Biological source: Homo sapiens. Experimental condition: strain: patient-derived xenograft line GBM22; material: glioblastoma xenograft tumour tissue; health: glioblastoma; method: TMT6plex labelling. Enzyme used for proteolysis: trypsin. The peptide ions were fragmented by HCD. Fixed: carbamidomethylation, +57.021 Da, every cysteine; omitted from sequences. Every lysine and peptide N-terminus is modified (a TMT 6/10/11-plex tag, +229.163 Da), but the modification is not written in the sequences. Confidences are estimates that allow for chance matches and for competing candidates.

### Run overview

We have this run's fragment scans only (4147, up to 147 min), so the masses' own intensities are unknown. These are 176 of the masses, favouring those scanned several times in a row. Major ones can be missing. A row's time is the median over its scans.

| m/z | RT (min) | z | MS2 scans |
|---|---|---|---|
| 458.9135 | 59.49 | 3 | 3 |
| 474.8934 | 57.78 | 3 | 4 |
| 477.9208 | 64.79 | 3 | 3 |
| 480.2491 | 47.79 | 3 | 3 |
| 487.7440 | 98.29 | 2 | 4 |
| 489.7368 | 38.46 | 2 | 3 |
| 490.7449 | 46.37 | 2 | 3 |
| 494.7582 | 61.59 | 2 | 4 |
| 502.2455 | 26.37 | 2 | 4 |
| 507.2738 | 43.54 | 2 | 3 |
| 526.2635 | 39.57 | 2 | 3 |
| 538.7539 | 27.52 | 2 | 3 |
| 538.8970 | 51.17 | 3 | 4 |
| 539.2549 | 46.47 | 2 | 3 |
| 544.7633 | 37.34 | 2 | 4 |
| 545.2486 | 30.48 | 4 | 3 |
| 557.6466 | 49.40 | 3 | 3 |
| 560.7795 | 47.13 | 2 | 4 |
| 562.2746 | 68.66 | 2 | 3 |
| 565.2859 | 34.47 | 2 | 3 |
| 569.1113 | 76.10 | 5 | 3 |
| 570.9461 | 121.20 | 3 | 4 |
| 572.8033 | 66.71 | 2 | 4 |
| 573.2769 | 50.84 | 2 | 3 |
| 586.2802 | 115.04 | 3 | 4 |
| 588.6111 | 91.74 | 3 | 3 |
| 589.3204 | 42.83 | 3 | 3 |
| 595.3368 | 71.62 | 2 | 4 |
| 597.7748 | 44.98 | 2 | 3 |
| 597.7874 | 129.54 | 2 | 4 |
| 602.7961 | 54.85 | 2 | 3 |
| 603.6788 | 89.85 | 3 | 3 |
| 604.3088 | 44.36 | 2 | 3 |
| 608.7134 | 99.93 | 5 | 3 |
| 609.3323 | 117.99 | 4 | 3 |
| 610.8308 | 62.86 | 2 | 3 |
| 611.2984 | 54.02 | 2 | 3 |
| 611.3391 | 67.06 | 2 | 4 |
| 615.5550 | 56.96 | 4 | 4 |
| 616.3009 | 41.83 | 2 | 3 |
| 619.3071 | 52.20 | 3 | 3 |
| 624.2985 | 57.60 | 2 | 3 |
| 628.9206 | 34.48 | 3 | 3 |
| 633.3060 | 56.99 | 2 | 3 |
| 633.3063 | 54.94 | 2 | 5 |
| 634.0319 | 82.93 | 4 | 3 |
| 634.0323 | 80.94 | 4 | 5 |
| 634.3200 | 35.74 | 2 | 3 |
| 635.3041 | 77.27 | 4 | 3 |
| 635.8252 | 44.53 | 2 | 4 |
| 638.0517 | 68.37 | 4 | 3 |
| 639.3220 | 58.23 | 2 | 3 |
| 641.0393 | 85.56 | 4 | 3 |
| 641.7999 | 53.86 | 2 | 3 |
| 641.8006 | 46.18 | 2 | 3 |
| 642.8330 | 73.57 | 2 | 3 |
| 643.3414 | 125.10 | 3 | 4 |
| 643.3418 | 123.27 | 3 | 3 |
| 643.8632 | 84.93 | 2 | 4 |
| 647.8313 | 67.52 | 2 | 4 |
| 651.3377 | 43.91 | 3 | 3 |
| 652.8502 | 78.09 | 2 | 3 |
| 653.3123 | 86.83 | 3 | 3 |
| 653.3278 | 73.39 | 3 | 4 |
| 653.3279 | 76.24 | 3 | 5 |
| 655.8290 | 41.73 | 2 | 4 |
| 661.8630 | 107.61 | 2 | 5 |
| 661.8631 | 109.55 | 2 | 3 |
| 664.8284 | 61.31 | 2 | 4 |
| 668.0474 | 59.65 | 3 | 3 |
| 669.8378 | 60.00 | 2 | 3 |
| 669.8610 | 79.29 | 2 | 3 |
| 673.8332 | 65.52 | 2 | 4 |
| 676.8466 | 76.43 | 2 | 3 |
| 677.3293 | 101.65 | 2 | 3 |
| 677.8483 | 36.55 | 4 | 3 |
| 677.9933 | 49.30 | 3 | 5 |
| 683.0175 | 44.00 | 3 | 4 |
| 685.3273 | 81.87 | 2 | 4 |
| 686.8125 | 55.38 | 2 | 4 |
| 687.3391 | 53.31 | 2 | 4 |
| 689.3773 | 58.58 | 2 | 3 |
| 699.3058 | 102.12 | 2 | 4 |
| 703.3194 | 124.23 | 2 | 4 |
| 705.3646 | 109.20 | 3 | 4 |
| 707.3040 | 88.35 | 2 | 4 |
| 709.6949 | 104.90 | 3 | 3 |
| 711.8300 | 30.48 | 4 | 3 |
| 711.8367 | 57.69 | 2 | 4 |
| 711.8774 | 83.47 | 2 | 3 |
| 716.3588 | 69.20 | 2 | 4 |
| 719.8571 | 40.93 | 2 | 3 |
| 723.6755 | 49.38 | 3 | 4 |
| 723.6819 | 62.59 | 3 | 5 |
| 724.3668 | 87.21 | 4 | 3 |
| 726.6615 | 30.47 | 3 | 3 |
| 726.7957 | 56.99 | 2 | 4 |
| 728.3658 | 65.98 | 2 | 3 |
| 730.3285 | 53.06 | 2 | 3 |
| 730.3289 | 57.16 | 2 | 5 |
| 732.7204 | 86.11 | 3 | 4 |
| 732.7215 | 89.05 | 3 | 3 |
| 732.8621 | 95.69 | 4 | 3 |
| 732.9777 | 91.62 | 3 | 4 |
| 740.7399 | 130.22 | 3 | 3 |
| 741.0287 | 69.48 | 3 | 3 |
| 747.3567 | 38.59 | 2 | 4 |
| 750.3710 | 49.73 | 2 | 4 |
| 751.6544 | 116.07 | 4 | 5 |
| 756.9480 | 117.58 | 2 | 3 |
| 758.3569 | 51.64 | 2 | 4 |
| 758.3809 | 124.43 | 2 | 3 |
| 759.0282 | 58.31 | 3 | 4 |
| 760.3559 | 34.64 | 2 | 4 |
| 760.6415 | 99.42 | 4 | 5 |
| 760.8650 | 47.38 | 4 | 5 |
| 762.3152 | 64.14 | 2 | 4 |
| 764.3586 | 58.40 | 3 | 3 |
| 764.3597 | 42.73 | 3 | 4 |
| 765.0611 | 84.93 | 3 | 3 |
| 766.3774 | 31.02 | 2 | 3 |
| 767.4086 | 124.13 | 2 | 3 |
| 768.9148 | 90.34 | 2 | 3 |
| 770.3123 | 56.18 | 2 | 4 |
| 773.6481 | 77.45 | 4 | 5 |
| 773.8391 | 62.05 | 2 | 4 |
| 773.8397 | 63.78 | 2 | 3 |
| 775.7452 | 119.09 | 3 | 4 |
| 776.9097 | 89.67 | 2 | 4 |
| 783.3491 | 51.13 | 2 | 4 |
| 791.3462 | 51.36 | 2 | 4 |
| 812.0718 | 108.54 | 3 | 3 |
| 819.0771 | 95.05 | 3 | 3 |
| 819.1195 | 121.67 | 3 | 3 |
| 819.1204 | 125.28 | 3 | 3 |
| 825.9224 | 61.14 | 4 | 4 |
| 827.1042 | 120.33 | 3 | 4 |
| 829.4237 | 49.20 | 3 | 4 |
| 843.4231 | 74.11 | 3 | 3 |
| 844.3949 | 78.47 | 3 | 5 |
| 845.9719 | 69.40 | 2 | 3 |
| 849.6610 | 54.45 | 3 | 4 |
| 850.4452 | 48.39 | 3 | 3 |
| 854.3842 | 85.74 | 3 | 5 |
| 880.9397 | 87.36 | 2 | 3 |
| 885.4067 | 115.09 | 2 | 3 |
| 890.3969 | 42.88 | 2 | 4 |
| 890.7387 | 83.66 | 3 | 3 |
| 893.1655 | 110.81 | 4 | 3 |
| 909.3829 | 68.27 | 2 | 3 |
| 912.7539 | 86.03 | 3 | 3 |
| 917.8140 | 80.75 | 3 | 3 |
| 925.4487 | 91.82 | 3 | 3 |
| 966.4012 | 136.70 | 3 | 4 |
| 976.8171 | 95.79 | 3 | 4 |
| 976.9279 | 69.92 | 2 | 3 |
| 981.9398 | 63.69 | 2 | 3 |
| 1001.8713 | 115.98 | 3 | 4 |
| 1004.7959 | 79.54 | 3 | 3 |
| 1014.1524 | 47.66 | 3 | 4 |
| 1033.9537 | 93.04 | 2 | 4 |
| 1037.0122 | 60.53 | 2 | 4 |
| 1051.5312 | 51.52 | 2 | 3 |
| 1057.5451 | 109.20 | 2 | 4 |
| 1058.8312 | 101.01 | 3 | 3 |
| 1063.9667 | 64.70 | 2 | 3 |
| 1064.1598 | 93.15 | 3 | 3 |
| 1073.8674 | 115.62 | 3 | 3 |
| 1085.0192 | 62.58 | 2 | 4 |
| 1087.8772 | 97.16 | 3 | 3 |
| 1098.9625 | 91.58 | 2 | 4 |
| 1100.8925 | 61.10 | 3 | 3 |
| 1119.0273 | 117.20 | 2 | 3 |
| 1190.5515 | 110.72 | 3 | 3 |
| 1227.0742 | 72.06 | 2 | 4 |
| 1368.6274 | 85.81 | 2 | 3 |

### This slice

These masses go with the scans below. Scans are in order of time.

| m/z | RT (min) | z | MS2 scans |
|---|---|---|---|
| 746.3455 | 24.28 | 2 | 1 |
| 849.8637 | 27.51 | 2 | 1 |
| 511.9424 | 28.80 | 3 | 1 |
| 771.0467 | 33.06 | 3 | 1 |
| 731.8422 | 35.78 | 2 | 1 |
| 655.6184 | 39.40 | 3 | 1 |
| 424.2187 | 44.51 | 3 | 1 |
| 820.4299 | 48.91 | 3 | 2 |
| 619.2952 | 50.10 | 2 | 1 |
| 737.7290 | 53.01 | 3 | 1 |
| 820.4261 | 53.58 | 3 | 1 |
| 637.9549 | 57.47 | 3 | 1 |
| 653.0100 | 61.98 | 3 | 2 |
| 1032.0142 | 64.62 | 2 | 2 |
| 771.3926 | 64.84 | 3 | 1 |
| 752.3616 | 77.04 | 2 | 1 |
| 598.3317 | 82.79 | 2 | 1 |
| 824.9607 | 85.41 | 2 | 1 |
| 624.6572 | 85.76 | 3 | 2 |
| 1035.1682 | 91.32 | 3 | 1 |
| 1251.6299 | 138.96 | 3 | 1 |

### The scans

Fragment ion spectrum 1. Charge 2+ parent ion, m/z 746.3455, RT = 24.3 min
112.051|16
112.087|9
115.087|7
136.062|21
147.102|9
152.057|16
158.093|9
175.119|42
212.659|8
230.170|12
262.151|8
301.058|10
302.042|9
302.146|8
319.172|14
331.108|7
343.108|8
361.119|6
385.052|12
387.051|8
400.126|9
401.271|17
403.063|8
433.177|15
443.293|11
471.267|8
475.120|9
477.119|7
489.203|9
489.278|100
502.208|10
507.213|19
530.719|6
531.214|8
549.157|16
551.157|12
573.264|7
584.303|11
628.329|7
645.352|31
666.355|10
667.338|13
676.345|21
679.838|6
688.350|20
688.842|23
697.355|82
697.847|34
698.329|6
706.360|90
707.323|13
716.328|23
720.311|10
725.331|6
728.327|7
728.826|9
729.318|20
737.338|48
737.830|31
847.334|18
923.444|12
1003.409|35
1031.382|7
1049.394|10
Best candidate: GRSDY[Phospho]DGIGSR
Confidence in the match: high, 99%
Annotation: 112.087 is imm. R-NH3, 158.093 is y1-NH3+, 175.119 is y1+, 230.170 is cleaved tag, 262.151 is y2+, 302.146 is y3-NH3+, 319.172 is y3+, 443.293 is b2+, 471.267 is y5-H2O+, 489.278 is y5+, 502.208 is b6++, 530.719 is b7++, 628.329 is b4-NH3+, 645.352 is b4+, 697.355 is parent-H3PO4++, 737.338 is parent-H2O++, 737.830 is parent-NH3++, 847.334 is y7+, 1003.409 is b6+, 1031.382 is y9-H2O+, 1049.394 is y9+

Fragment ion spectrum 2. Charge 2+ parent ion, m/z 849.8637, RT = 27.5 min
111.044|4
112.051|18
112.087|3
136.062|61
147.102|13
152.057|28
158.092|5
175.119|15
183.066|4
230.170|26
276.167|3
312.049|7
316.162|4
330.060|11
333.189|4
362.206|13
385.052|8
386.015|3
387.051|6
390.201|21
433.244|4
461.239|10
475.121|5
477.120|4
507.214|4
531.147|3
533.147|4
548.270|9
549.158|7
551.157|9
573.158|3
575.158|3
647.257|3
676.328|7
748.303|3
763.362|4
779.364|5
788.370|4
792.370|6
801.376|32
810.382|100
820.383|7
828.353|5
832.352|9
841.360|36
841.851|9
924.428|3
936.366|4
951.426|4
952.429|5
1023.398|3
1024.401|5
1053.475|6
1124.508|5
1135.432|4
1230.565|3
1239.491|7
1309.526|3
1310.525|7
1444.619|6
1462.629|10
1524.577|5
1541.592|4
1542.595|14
Best candidate: CASQSGMTAY[Phospho]GTR
Confidence in the match: high, 98%
Annotation: 112.087 is imm. R-NH3, 158.092 is y1-NH3+, 175.119 is y1+, 230.170 is cleaved tag, 276.167 is y2+, 316.162 is y3-NH3+, 333.189 is y3+, 362.206 is a1+, 390.201 is b1+, 433.244 is a2+, 461.239 is b2+, 548.270 is b3+, 647.257 is y5+, 676.328 is b4+, 748.303 is y6+, 763.362 is b5+, 820.383 is b6+, 936.366 is y8+, 951.426 is b7+, 952.429 is b7+ iso1, 1023.398 is y9+, 1309.526 is y12+

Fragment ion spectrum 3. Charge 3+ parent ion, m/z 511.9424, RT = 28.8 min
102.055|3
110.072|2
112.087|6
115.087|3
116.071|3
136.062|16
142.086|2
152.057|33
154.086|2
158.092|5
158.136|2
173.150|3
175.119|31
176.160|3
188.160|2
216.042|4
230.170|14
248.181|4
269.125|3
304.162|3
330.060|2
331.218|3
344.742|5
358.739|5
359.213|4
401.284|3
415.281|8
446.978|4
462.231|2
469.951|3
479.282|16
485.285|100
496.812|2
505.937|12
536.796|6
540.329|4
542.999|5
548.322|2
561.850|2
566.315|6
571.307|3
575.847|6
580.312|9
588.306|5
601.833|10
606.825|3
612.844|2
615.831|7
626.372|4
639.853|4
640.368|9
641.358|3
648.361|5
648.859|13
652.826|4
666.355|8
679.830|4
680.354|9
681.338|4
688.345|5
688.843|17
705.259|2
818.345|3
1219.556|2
Best candidate: EKIY[Phospho]SAER
Confidence in the match: high, 99%
Annotation: 102.055 is imm. E, 112.087 is imm. R-NH3, 158.092 is y1-NH3+, 175.119 is y1+, 216.042 is imm. Y(ph), 230.170 is cleaved tag, 304.162 is y2+, 331.218 is a1+, 358.739 is b2++, 359.213 is b1+, 415.281 is b3++, 462.231 is y4+, 479.282 is parent-H3PO4+++, 505.937 is parent-H2O+++, 536.796 is b4++, 571.307 is b5-H2O++, 580.312 is b5++, 588.306 is y7++, 606.825 is b6-H2O++, 615.831 is b6++, 680.354 is b7++, 705.259 is y5+, 818.345 is y6+

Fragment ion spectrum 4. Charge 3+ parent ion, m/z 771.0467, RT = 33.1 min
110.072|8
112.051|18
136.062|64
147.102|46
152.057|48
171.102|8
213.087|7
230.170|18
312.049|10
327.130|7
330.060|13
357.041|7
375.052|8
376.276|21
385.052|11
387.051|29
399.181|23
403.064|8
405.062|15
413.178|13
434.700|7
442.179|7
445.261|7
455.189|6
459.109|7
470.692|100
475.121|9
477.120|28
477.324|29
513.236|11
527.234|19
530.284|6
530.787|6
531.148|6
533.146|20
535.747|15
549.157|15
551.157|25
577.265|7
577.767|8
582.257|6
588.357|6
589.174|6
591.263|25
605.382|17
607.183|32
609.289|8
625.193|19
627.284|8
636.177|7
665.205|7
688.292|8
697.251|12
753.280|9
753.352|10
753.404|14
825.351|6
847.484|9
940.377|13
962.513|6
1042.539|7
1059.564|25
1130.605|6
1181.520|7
Best candidate: SQY[Phospho]HDLQAPDNQQTK
Confidence in the match: high, 99%
Annotation: 110.072 is imm. H, 230.170 is cleaved tag, 327.130 is internal-PDN, 376.276 is y1+, 413.178 is b4++, 445.261 is b2+, 455.189 is internal-PDNQ, 470.692 is b5++, 477.324 is y2+, 527.234 is b6++, 530.284 is y7++, 530.787 is y7++ iso1, 582.257 is b7-H2O++, 588.357 is y3-NH3+, 591.263 is b7++, 605.382 is y3+, 688.292 is b3+, 825.351 is b4+, 847.484 is y5+, 940.377 is b5+, 962.513 is y6+, 1042.539 is y7-NH3+, 1059.564 is y7+, 1130.605 is y8+, 1181.520 is b7+

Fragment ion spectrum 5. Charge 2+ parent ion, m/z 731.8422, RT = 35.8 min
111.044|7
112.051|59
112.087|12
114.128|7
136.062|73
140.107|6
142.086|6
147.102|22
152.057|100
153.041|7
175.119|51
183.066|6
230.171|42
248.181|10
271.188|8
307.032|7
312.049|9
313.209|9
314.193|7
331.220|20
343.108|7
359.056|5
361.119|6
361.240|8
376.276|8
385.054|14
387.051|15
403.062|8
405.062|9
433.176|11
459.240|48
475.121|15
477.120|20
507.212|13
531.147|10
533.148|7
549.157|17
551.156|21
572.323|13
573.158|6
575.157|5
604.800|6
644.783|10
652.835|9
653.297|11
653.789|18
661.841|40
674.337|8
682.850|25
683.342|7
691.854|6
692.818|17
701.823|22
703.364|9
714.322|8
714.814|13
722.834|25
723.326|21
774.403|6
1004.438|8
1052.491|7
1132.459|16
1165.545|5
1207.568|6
Best candidate: GGDLMAY[Phospho]DRR
Confidence in the match: high, 99%
Annotation: 112.087 is imm. R-NH3, 175.119 is y1+, 230.171 is cleaved tag, 313.209 is y2-H2O+, 314.193 is y2-NH3+, 331.220 is y2+, 459.240 is b3+, 572.323 is b4+, 644.783 is b9++, 682.850 is parent-H3PO4++, 703.364 is b5+, 722.834 is parent-H2O++, 723.326 is parent-NH3++, 774.403 is b6+, 1004.438 is y7+, 1132.459 is b8+

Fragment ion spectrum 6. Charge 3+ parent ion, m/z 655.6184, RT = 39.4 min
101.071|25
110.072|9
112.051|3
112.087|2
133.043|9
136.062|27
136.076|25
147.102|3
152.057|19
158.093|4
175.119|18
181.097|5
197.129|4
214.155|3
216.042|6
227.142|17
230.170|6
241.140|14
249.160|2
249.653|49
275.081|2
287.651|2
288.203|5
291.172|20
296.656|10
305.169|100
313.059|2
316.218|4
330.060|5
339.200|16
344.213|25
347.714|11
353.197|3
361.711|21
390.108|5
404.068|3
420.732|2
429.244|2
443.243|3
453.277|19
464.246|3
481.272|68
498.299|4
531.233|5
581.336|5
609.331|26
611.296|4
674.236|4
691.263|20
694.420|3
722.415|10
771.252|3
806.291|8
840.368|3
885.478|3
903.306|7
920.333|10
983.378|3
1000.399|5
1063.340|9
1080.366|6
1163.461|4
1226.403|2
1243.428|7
Best candidate: NHQLYCNDCY[Phospho]LR
Confidence in the match: high, 99%
Annotation: 101.071 is imm. Q, 110.072 is imm. H, 112.087 is imm. R-NH3, 133.043 is imm. C(cam), 136.076 is imm. Y, 158.093 is y1-NH3+, 175.119 is y1+, 216.042 is imm. Y(ph), 230.170 is cleaved tag, 241.140 is b2++, 275.081 is internal-CN, 288.203 is y2+, 296.656 is b3-NH3++, 305.169 is b3++, 316.218 is a1+, 344.213 is b1+, 353.197 is b4-NH3++, 361.711 is b4++, 390.108 is internal-CND, 404.068 is internal-CY[Phospho], 443.243 is b5++, 453.277 is a2+, 464.246 is b2-NH3+, 481.272 is b2+, 531.233 is y3+, 581.336 is a3+, 609.331 is b3+, 674.236 is y4-NH3+, 691.263 is y4+, 694.420 is a4+, 722.415 is b4+, 806.291 is y5+, 885.478 is b5+, 903.306 is y6-NH3+, 920.333 is y6+, 1063.340 is y7-NH3+, 1080.366 is y7+, 1226.403 is y8-NH3+, 1243.428 is y8+

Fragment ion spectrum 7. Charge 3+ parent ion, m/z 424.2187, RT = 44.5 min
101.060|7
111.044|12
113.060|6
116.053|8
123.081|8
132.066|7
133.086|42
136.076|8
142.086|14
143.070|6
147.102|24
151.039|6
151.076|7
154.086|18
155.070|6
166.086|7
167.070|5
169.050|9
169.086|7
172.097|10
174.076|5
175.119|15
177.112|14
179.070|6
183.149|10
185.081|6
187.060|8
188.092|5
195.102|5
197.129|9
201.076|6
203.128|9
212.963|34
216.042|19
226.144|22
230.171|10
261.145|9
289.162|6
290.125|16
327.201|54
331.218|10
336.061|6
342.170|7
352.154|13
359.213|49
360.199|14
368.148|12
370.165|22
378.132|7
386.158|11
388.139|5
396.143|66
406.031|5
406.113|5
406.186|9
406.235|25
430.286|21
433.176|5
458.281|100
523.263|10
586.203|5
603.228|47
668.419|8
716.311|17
Best candidate: EVPIY[Phospho]ANR
Confidence in the match: high, 99%
Annotation: 136.076 is imm. Y, 175.119 is y1+, 216.042 is imm. Y(ph), 230.171 is cleaved tag, 289.162 is y2+, 331.218 is a1+, 359.213 is b1+, 360.199 is y3+, 430.286 is a2+, 458.281 is b2+, 586.203 is y4-NH3+, 603.228 is y4+, 668.419 is b4+, 716.311 is y5+

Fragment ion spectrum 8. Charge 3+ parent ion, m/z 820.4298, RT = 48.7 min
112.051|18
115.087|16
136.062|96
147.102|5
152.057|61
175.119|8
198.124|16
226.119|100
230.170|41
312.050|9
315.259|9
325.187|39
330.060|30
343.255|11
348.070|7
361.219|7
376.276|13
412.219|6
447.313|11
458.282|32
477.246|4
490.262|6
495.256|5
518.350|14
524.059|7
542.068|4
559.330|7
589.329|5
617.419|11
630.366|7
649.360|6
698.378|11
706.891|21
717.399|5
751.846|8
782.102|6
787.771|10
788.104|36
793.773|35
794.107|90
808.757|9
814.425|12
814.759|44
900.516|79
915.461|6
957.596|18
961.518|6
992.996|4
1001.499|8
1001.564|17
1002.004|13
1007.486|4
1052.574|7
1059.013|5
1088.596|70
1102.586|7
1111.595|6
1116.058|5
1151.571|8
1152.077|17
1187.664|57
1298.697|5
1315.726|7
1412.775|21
Best candidate: LDTASSNGY[Phospho]QRPGSVVAAK
Confidence in the match: fairly high, 95%
Annotation: 230.170 is cleaved tag, 315.259 is a1+, 343.255 is b1+, 376.276 is y1+, 447.313 is y2+, 458.282 is b2+, 518.350 is y3+, 559.330 is b3+, 617.419 is y4+, 630.366 is b4+, 717.399 is b5+, 751.846 is b11++, 787.771 is parent-H3PO4+++, 814.425 is parent-H2O+++, 814.759 is parent-NH3+++, 915.461 is y15++, 957.596 is y8+, 992.996 is y17-NH3++, 1001.499 is y17++, 1002.004 is y17++ iso1, 1059.013 is y18++

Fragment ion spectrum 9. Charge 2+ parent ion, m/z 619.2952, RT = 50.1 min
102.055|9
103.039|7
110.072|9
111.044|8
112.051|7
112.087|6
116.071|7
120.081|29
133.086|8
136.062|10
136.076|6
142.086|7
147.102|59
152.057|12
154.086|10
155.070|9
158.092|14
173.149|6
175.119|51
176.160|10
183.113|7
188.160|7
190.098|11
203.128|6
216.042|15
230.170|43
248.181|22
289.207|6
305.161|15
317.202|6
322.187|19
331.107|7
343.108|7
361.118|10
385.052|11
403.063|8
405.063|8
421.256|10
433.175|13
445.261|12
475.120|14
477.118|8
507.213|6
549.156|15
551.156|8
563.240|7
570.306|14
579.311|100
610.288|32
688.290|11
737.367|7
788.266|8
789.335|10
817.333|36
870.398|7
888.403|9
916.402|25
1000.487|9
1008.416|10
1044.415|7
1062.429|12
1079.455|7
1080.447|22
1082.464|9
Best candidate: SQY[Phospho]EVFR
Confidence in the match: high, 99%
Annotation: 102.055 is imm. E, 112.087 is imm. R-NH3, 120.081 is imm. F, 136.076 is imm. Y, 158.092 is y1-NH3+, 175.119 is y1+, 216.042 is imm. Y(ph), 230.170 is cleaved tag, 289.207 is a1+, 305.161 is y2-NH3+, 317.202 is b1+, 322.187 is y2+, 421.256 is y3+, 445.261 is b2+, 570.306 is parent-H3PO4++, 610.288 is parent-H2O++, 688.290 is b3+, 789.335 is a4+, 817.333 is b4+, 888.403 is a5+, 916.402 is b5+

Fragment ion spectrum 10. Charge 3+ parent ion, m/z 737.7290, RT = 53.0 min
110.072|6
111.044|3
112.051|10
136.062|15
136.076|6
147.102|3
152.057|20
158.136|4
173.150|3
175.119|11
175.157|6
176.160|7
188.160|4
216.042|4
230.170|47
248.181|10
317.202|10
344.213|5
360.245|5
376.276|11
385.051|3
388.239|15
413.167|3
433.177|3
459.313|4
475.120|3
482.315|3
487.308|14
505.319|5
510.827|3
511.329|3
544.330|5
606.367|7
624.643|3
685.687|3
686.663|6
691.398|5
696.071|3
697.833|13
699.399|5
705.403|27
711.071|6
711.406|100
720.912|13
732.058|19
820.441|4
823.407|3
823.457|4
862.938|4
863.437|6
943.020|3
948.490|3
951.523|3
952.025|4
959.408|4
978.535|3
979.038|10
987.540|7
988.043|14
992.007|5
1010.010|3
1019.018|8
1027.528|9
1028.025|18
Best candidate: SAVGFEY[Phospho]QGKTEK
Confidence in the match: high, 99%
Annotation: 136.076 is imm. Y, 216.042 is imm. Y(ph), 230.170 is cleaved tag, 317.202 is b1+, 360.245 is a2+, 376.276 is y1+, 388.239 is b2+, 459.313 is a3+, 482.315 is y4++, 487.308 is b3+, 505.319 is y2+, 510.827 is y5++, 511.329 is y5++ iso1, 544.330 is b4+, 606.367 is y3+, 691.398 is b5+, 732.058 is parent-NH3+++, 820.441 is b6+, 862.938 is y10++, 863.437 is y10++ iso1

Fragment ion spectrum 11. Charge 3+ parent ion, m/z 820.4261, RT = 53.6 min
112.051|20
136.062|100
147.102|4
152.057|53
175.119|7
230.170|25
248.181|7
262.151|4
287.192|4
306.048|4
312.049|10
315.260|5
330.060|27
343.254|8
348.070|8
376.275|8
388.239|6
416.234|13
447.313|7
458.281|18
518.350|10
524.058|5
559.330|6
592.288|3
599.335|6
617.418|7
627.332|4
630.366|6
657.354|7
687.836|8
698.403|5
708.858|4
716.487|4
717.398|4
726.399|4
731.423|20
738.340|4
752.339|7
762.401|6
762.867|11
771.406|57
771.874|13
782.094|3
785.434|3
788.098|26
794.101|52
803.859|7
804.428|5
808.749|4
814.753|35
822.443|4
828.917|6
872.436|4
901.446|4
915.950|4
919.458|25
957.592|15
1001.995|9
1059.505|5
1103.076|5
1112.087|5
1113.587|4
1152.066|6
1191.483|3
The same precursor as scan 8, but 5 min later. The peaks in common include that scan's b3+, b4+, b5+, y1+, y2+, y3+, y4+ and y8+.
Best candidate: LDTASSNGY[Phospho]QRPGSVVAAK
Confidence in the match: fairly high, 90%
Annotation: 230.170 is cleaved tag, 315.260 is a1+, 343.254 is b1+, 376.275 is y1+, 447.313 is y2+, 458.281 is b2+, 518.350 is y3+, 559.330 is b3+, 617.418 is y4+, 630.366 is b4+, 716.487 is y5+, 717.398 is b5+, 762.401 is y12-H2O++, 771.406 is y12++, 804.428 is b6+, 814.753 is parent-NH3+++, 901.446 is b7-NH3+, 957.592 is y8+

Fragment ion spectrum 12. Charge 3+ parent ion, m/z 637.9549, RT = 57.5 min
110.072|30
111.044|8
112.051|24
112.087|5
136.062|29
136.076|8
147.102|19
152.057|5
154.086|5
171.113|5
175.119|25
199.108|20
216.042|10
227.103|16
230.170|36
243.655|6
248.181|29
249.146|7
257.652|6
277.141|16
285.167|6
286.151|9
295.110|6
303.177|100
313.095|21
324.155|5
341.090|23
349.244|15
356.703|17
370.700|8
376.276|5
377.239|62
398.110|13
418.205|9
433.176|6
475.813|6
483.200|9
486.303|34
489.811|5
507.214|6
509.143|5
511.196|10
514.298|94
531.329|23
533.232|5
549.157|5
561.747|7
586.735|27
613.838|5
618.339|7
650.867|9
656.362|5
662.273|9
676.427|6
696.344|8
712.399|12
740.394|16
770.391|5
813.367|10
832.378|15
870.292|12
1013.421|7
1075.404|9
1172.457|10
Best candidate: FHPEPY[Phospho]GLEDDQR
Confidence in the match: high, 99%
Annotation: 110.072 is imm. H, 112.087 is imm. R-NH3, 136.076 is imm. Y, 171.113 is internal-GL, 175.119 is y1+, 199.108 is internal-PE-CO, 216.042 is imm. Y(ph), 227.103 is internal-PE, 230.170 is cleaved tag, 257.652 is b2++, 285.167 is y2-H2O+, 286.151 is y2-NH3+, 303.177 is y2+, 313.095 is internal-PY[Phospho]-CO, 324.155 is internal-PEP, 341.090 is internal-PY[Phospho], 349.244 is a1+, 370.700 is b4++, 377.239 is b1+, 398.110 is internal-PY[Phospho]G, 418.205 is y3+, 486.303 is a2+, 511.196 is internal-PY[Phospho]GL, 514.298 is b2+, 533.232 is y4+, 586.735 is y9++, 662.273 is y5+, 712.399 is a4+, 740.394 is b4+, 832.378 is y7+, 1075.404 is y8+, 1172.457 is y9+

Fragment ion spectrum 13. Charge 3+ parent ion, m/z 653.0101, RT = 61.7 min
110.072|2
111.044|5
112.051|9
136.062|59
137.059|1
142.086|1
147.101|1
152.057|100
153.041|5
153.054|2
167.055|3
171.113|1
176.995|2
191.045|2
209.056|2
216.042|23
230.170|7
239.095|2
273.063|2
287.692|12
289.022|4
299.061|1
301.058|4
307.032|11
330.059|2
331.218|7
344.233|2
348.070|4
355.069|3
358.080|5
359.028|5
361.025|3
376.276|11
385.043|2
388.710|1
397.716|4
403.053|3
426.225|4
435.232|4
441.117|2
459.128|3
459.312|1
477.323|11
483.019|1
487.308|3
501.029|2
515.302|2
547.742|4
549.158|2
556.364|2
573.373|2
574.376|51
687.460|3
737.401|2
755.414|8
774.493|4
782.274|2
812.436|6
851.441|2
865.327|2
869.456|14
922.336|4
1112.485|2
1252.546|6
Best candidate: TPPETGGY[Phospho]ASLPTK
Confidence in the match: high, 99%
Annotation: 216.042 is imm. Y(ph), 230.170 is cleaved tag, 287.692 is y3++, 331.218 is b1+, 344.233 is y4++, 358.080 is internal-GGY[Phospho], 376.276 is y1+, 459.128 is internal-TGGY[Phospho], 459.312 is y2-H2O+, 477.323 is y2+, 556.364 is y3-H2O+, 574.376 is y3+, 687.460 is y4+, 737.401 is b5-H2O+, 755.414 is b5+, 774.493 is y5+, 812.436 is b6+, 851.441 is b7-H2O+, 869.456 is b7+, 1112.485 is b8+, 1252.546 is b10-H2O+

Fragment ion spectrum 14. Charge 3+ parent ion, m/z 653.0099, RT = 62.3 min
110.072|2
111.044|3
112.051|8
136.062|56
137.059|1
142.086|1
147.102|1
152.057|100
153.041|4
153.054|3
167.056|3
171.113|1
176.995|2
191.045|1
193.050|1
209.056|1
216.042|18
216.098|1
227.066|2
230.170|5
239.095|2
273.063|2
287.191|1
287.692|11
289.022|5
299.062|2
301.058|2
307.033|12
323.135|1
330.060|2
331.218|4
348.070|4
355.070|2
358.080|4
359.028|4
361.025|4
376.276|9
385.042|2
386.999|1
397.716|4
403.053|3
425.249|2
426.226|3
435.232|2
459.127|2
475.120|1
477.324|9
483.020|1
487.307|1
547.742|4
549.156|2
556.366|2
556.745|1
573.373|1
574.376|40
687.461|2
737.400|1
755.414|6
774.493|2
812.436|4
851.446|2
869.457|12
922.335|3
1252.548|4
The same precursor as scan 13. Shared peaks include that scan's b6+, b7+, y1+, y2+, y3+, y3++, y4+ and y5+.
Best candidate: TPPETGGY[Phospho]ASLPTK
Confidence in the match: high, 99%
Annotation: 216.042 is imm. Y(ph), 216.098 is internal-TGG, 230.170 is cleaved tag, 287.692 is y3++, 331.218 is b1+, 358.080 is internal-GGY[Phospho], 376.276 is y1+, 459.127 is internal-TGGY[Phospho], 477.324 is y2+, 556.366 is y3-H2O+, 574.376 is y3+, 687.461 is y4+, 737.400 is b5-H2O+, 755.414 is b5+, 774.493 is y5+, 812.436 is b6+, 851.446 is b7-H2O+, 869.457 is b7+, 1252.548 is b10-H2O+

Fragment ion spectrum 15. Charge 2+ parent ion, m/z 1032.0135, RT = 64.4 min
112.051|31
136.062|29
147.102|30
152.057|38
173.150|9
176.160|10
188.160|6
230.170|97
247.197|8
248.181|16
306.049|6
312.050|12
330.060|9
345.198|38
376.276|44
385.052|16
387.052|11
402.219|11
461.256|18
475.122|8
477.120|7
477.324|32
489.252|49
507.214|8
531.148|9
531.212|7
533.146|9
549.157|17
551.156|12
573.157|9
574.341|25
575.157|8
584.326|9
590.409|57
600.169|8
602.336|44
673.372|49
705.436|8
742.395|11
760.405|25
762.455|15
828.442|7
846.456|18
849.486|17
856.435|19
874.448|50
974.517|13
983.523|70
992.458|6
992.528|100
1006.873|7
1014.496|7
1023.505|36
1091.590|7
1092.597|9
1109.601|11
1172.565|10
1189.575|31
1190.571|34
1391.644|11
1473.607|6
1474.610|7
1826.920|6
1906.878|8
Best candidate: DGSLASNPY[Phospho]SGDLTK
Confidence in the match: fairly high, 95%
Annotation: 230.170 is cleaved tag, 345.198 is b1+, 376.276 is y1+, 402.219 is b2+, 461.256 is a3+, 477.324 is y2+, 489.252 is b3+, 574.341 is a4+, 584.326 is b4-H2O+, 590.409 is y3+, 600.169 is internal-PY[Phospho]SGD, 602.336 is b4+, 673.372 is b5+, 705.436 is y4+, 742.395 is b6-H2O+, 760.405 is b6+, 762.455 is y5+, 846.456 is a7+, 849.486 is y6+, 856.435 is b7-H2O+, 874.448 is b7+, 1023.505 is parent-NH3++, 1189.575 is y8+, 1190.571 is y8+ iso1, 1473.607 is b12+, 1474.610 is b12+ iso1

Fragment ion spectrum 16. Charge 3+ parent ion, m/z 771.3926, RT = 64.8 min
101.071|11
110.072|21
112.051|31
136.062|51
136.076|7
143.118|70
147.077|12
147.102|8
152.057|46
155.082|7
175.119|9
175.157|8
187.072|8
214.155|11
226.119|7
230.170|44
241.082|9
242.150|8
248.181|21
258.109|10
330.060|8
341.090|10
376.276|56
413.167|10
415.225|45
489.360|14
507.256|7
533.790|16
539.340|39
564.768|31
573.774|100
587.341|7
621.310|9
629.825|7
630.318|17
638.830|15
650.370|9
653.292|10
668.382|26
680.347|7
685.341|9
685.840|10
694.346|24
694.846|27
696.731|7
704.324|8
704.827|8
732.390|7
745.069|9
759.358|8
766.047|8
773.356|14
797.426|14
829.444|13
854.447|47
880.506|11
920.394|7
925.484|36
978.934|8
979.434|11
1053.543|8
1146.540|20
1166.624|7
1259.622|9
Best candidate: TRY[Phospho]TVTDLQAGEEYK
Confidence in the match: high, 99%
Annotation: 101.071 is imm. Q, 136.076 is imm. Y, 187.072 is internal-GE, 214.155 is internal-LQ-CO, 230.170 is cleaved tag, 242.150 is internal-LQ, 258.109 is internal-AGE, 376.276 is y1+, 507.256 is b6-H2O++, 539.340 is y2+, 564.768 is b7-H2O++, 573.774 is b7++, 621.310 is b8-H2O++, 630.318 is b8++, 650.370 is y3-H2O+, 668.382 is y3+, 685.341 is b9-H2O++, 685.840 is b9-H2O++ iso1, 694.346 is b9++, 694.846 is b9++ iso1, 732.390 is y11-H2O++, 797.426 is y4+, 854.447 is y5+, 925.484 is y6+, 1053.543 is y7+, 1146.540 is b7+, 1166.624 is y8+, 1259.622 is b8+

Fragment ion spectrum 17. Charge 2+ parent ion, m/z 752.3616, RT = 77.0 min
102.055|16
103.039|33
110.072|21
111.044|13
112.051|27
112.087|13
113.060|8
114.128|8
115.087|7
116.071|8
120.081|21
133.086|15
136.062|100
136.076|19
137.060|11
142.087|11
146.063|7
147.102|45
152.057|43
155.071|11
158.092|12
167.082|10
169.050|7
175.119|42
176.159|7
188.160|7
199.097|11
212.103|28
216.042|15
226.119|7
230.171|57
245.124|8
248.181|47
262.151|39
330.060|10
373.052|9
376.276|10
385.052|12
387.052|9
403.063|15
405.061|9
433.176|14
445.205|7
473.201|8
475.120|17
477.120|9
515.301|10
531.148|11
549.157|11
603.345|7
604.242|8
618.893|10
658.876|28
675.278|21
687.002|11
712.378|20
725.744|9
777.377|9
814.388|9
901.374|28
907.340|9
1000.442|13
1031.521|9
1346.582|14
Best candidate: Y[Phospho]MAPEVLESR
Confidence in the match: high, 99%
Annotation: 102.055 is imm. E, 112.087 is imm. R-NH3, 136.076 is imm. Y, 158.092 is y1-NH3+, 175.119 is y1+, 216.042 is imm. Y(ph), 230.171 is cleaved tag, 245.124 is y2-NH3+, 262.151 is y2+, 445.205 is a1+, 473.201 is b1+, 603.345 is y5+, 604.242 is b2+, 675.278 is b3+, 901.374 is b5+, 1000.442 is b6+, 1031.521 is y9+

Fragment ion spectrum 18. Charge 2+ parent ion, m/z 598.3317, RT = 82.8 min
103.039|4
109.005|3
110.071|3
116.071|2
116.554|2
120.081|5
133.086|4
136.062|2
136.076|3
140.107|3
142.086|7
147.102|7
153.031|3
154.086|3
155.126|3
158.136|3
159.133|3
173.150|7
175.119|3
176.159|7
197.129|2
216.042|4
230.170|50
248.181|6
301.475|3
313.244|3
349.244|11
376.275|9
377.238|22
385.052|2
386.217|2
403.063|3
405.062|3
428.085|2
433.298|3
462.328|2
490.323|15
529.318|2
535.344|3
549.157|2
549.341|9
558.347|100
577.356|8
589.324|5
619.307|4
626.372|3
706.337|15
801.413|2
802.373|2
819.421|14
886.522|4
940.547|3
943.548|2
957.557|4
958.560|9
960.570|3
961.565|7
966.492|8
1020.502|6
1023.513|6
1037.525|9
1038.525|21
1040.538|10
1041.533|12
Best candidate: none found

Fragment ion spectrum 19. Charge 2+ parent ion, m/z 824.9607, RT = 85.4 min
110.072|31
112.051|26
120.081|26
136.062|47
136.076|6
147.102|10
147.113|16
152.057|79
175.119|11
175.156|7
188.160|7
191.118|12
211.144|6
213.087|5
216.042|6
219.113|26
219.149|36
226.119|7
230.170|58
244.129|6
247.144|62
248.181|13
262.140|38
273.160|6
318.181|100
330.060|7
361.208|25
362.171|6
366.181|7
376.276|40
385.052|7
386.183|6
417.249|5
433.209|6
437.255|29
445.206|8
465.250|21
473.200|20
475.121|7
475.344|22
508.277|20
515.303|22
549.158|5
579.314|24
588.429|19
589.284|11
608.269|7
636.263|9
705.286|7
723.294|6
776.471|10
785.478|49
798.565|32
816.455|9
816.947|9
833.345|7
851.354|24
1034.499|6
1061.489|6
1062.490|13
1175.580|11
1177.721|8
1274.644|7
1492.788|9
Best candidate: Y[Phospho]YSQPILVK
Confidence in the match: medium, 70%
Other candidates: YY[Phospho]SQPILVK, very low, 30%
Localization is not certain.
Annotation for the leading candidate: 136.076 is imm. Y, 216.042 is imm. Y(ph), 230.170 is cleaved tag, 376.276 is y1+, 445.206 is a1+, 473.200 is b1+, 475.344 is y2+, 588.429 is y3+, 608.269 is a2+, 636.263 is b2+, 705.286 is b3-H2O+, 723.294 is b3+, 798.565 is y5+, 833.345 is b4-H2O+, 851.354 is b4+, 1061.489 is b6+

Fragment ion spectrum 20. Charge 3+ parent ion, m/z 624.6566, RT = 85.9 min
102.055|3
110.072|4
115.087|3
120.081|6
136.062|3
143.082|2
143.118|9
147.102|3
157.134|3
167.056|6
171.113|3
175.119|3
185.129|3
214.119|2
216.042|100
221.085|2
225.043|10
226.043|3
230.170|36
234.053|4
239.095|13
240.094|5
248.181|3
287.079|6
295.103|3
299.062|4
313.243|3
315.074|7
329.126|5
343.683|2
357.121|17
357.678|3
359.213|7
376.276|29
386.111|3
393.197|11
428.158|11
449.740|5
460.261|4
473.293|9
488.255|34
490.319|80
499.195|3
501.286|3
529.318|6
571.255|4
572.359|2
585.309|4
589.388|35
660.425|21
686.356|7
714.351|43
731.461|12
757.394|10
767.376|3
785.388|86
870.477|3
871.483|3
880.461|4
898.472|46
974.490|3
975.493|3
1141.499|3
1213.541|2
Best candidate: EEPEALY[Phospho]AAVNK
Confidence in the match: high, 99%
Annotation: 102.055 is imm. E, 115.087 is internal-AA-CO, 143.082 is internal-AA, 143.118 is internal-AV-CO, 157.134 is internal-AL-CO, 171.113 is internal-AV, 185.129 is internal-AL, 214.119 is internal-VN, 216.042 is imm. Y(ph), 230.170 is cleaved tag, 287.079 is internal-Y[Phospho]A-CO, 315.074 is internal-Y[Phospho]A, 329.126 is internal-LY[Phospho]-CO, 357.121 is internal-LY[Phospho], 359.213 is b1+, 376.276 is y1+, 386.111 is internal-Y[Phospho]AA, 428.158 is internal-ALY[Phospho], 460.261 is a2+, 473.293 is y2-NH3+, 488.255 is b2+, 490.319 is y2+, 499.195 is internal-ALY[Phospho]A, 572.359 is y3-NH3+, 585.309 is b3+, 589.388 is y3+, 660.425 is y4+, 686.356 is a4+, 714.351 is b4+, 731.461 is y5+, 757.394 is a5+, 767.376 is b5-H2O+, 785.388 is b5+, 870.477 is a6+, 871.483 is a6+ iso1, 880.461 is b6-H2O+, 898.472 is b6+, 974.490 is y6+, 975.493 is y6+ iso1, 1141.499 is b7+

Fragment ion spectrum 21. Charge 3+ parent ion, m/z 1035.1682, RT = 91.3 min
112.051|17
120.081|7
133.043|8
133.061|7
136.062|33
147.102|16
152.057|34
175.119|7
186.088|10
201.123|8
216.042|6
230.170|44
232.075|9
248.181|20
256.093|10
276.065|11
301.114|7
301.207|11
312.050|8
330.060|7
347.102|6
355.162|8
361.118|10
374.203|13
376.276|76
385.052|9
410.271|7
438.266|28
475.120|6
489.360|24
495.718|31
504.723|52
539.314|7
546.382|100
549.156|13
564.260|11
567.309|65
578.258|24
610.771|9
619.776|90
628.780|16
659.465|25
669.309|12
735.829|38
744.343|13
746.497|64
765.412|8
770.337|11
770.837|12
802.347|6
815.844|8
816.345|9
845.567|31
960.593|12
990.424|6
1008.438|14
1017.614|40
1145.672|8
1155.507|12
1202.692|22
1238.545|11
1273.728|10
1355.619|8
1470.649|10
Best candidate: AHEPTY[Phospho]FTVDCAEAGQGDVSIGIK
Confidence in the match: high, 99%
Annotation: 120.081 is imm. F, 133.043 is imm. C(cam), 186.088 is internal-GQ, 201.123 is internal-TV, 216.042 is imm. Y(ph), 230.170 is cleaved tag, 232.075 is internal-CA, 276.065 is internal-DC, 301.114 is internal-QGD, 301.207 is b1+, 347.102 is internal-DCA, 361.118 is internal-CAE, 374.203 is b5-H2O++, 376.276 is y1+, 410.271 is a2+, 438.266 is b2+, 489.360 is y2+, 495.718 is b6-H2O++, 504.723 is b6++, 539.314 is a3+, 546.382 is y3+, 567.309 is b3+, 578.258 is b7++, 619.776 is b8-H2O++, 628.780 is b8++, 659.465 is y4+, 669.309 is b9-H2O++, 735.829 is b10++, 746.497 is y5+, 765.412 is b5+, 815.844 is b11++, 816.345 is b11++ iso1, 845.567 is y6+, 960.593 is y7+, 990.424 is b6-H2O+, 1008.438 is b6+, 1017.614 is y8+, 1145.672 is y9+, 1155.507 is b7+, 1202.692 is y10+, 1238.545 is b8-H2O+, 1273.728 is y11+, 1355.619 is b9+, 1470.649 is b10+

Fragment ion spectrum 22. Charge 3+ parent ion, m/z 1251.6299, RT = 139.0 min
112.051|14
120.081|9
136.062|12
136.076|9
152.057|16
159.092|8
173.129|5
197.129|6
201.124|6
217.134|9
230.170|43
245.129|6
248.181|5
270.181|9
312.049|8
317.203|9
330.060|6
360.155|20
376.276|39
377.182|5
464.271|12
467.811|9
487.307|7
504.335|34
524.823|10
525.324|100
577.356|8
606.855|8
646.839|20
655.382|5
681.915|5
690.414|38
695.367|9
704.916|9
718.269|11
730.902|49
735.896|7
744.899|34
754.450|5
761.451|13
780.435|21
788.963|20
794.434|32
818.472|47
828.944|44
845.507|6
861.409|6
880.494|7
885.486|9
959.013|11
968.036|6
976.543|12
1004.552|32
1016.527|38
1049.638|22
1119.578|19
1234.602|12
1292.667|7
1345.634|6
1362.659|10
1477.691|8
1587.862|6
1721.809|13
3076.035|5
Best candidate: SFIKDY[Phospho]PVVSIEDPFDQDDWGAWQK
Confidence in the match: high, 98%
Annotation: 120.081 is imm. F, 136.076 is imm. Y, 159.092 is imm. W, 173.129 is internal-SI-CO, 197.129 is internal-PV, 201.124 is internal-SI, 217.134 is internal-PF-CO, 230.170 is cleaved tag, 245.129 is internal-PF, 317.203 is b1+, 360.155 is internal-DPF, 376.276 is y1+, 464.271 is b2+, 467.811 is b4++, 487.307 is y2-NH3+, 504.335 is y2+, 525.324 is b5++, 577.356 is b3+, 646.839 is b6++, 690.414 is y3+, 695.367 is b7++, 718.269 is internal-PFDQDD, 735.896 is b8-H2O++, 744.899 is b8++, 761.451 is y4+, 794.434 is b9++, 818.472 is y5+, 828.944 is b10-H2O++, 861.409 is y12++, 885.486 is b11-H2O++, 959.013 is b12++, 1004.552 is y6+, 1016.527 is b13++, 1049.638 is b5+, 1119.578 is y7+, 1234.602 is y8+, 1292.667 is b6+, 1345.634 is y9-NH3+, 1362.659 is y9+, 1477.691 is y10+, 1587.862 is b9+, 1721.809 is y12+

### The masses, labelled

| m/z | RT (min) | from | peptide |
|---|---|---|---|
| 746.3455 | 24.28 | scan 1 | GRSDY[Phospho]DGIGSR |
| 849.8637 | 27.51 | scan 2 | CASQSGMTAY[Phospho]GTR |
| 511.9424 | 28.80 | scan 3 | EKIY[Phospho]SAER |
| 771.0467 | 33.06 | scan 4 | SQY[Phospho]HDLQAPDNQQTK |
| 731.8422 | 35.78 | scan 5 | GGDLMAY[Phospho]DRR |
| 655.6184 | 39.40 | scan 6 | NHQLYCNDCY[Phospho]LR |
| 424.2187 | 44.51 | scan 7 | EVPIY[Phospho]ANR |
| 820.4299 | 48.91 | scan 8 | LDTASSNGY[Phospho]QRPGSVVAAK |
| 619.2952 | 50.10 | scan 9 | SQY[Phospho]EVFR |
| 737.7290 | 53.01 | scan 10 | SAVGFEY[Phospho]QGKTEK |
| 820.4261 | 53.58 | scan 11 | LDTASSNGY[Phospho]QRPGSVVAAK |
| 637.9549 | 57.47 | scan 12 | FHPEPY[Phospho]GLEDDQR |
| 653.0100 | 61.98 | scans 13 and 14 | TPPETGGY[Phospho]ASLPTK |
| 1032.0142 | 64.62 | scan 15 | DGSLASNPY[Phospho]SGDLTK |
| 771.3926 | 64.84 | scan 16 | TRY[Phospho]TVTDLQAGEEYK |
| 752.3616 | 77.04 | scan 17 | Y[Phospho]MAPEVLESR |
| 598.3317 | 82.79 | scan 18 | no label |
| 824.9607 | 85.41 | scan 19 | Y[Phospho]YSQPILVK (site uncertain) |
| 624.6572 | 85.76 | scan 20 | EEPEALY[Phospho]AAVNK |
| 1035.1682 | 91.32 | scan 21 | AHEPTY[Phospho]FTVDCAEAGQGDVSIGIK |
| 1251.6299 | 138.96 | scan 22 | SFIKDY[Phospho]PVVSIEDPFDQDDWGAWQK |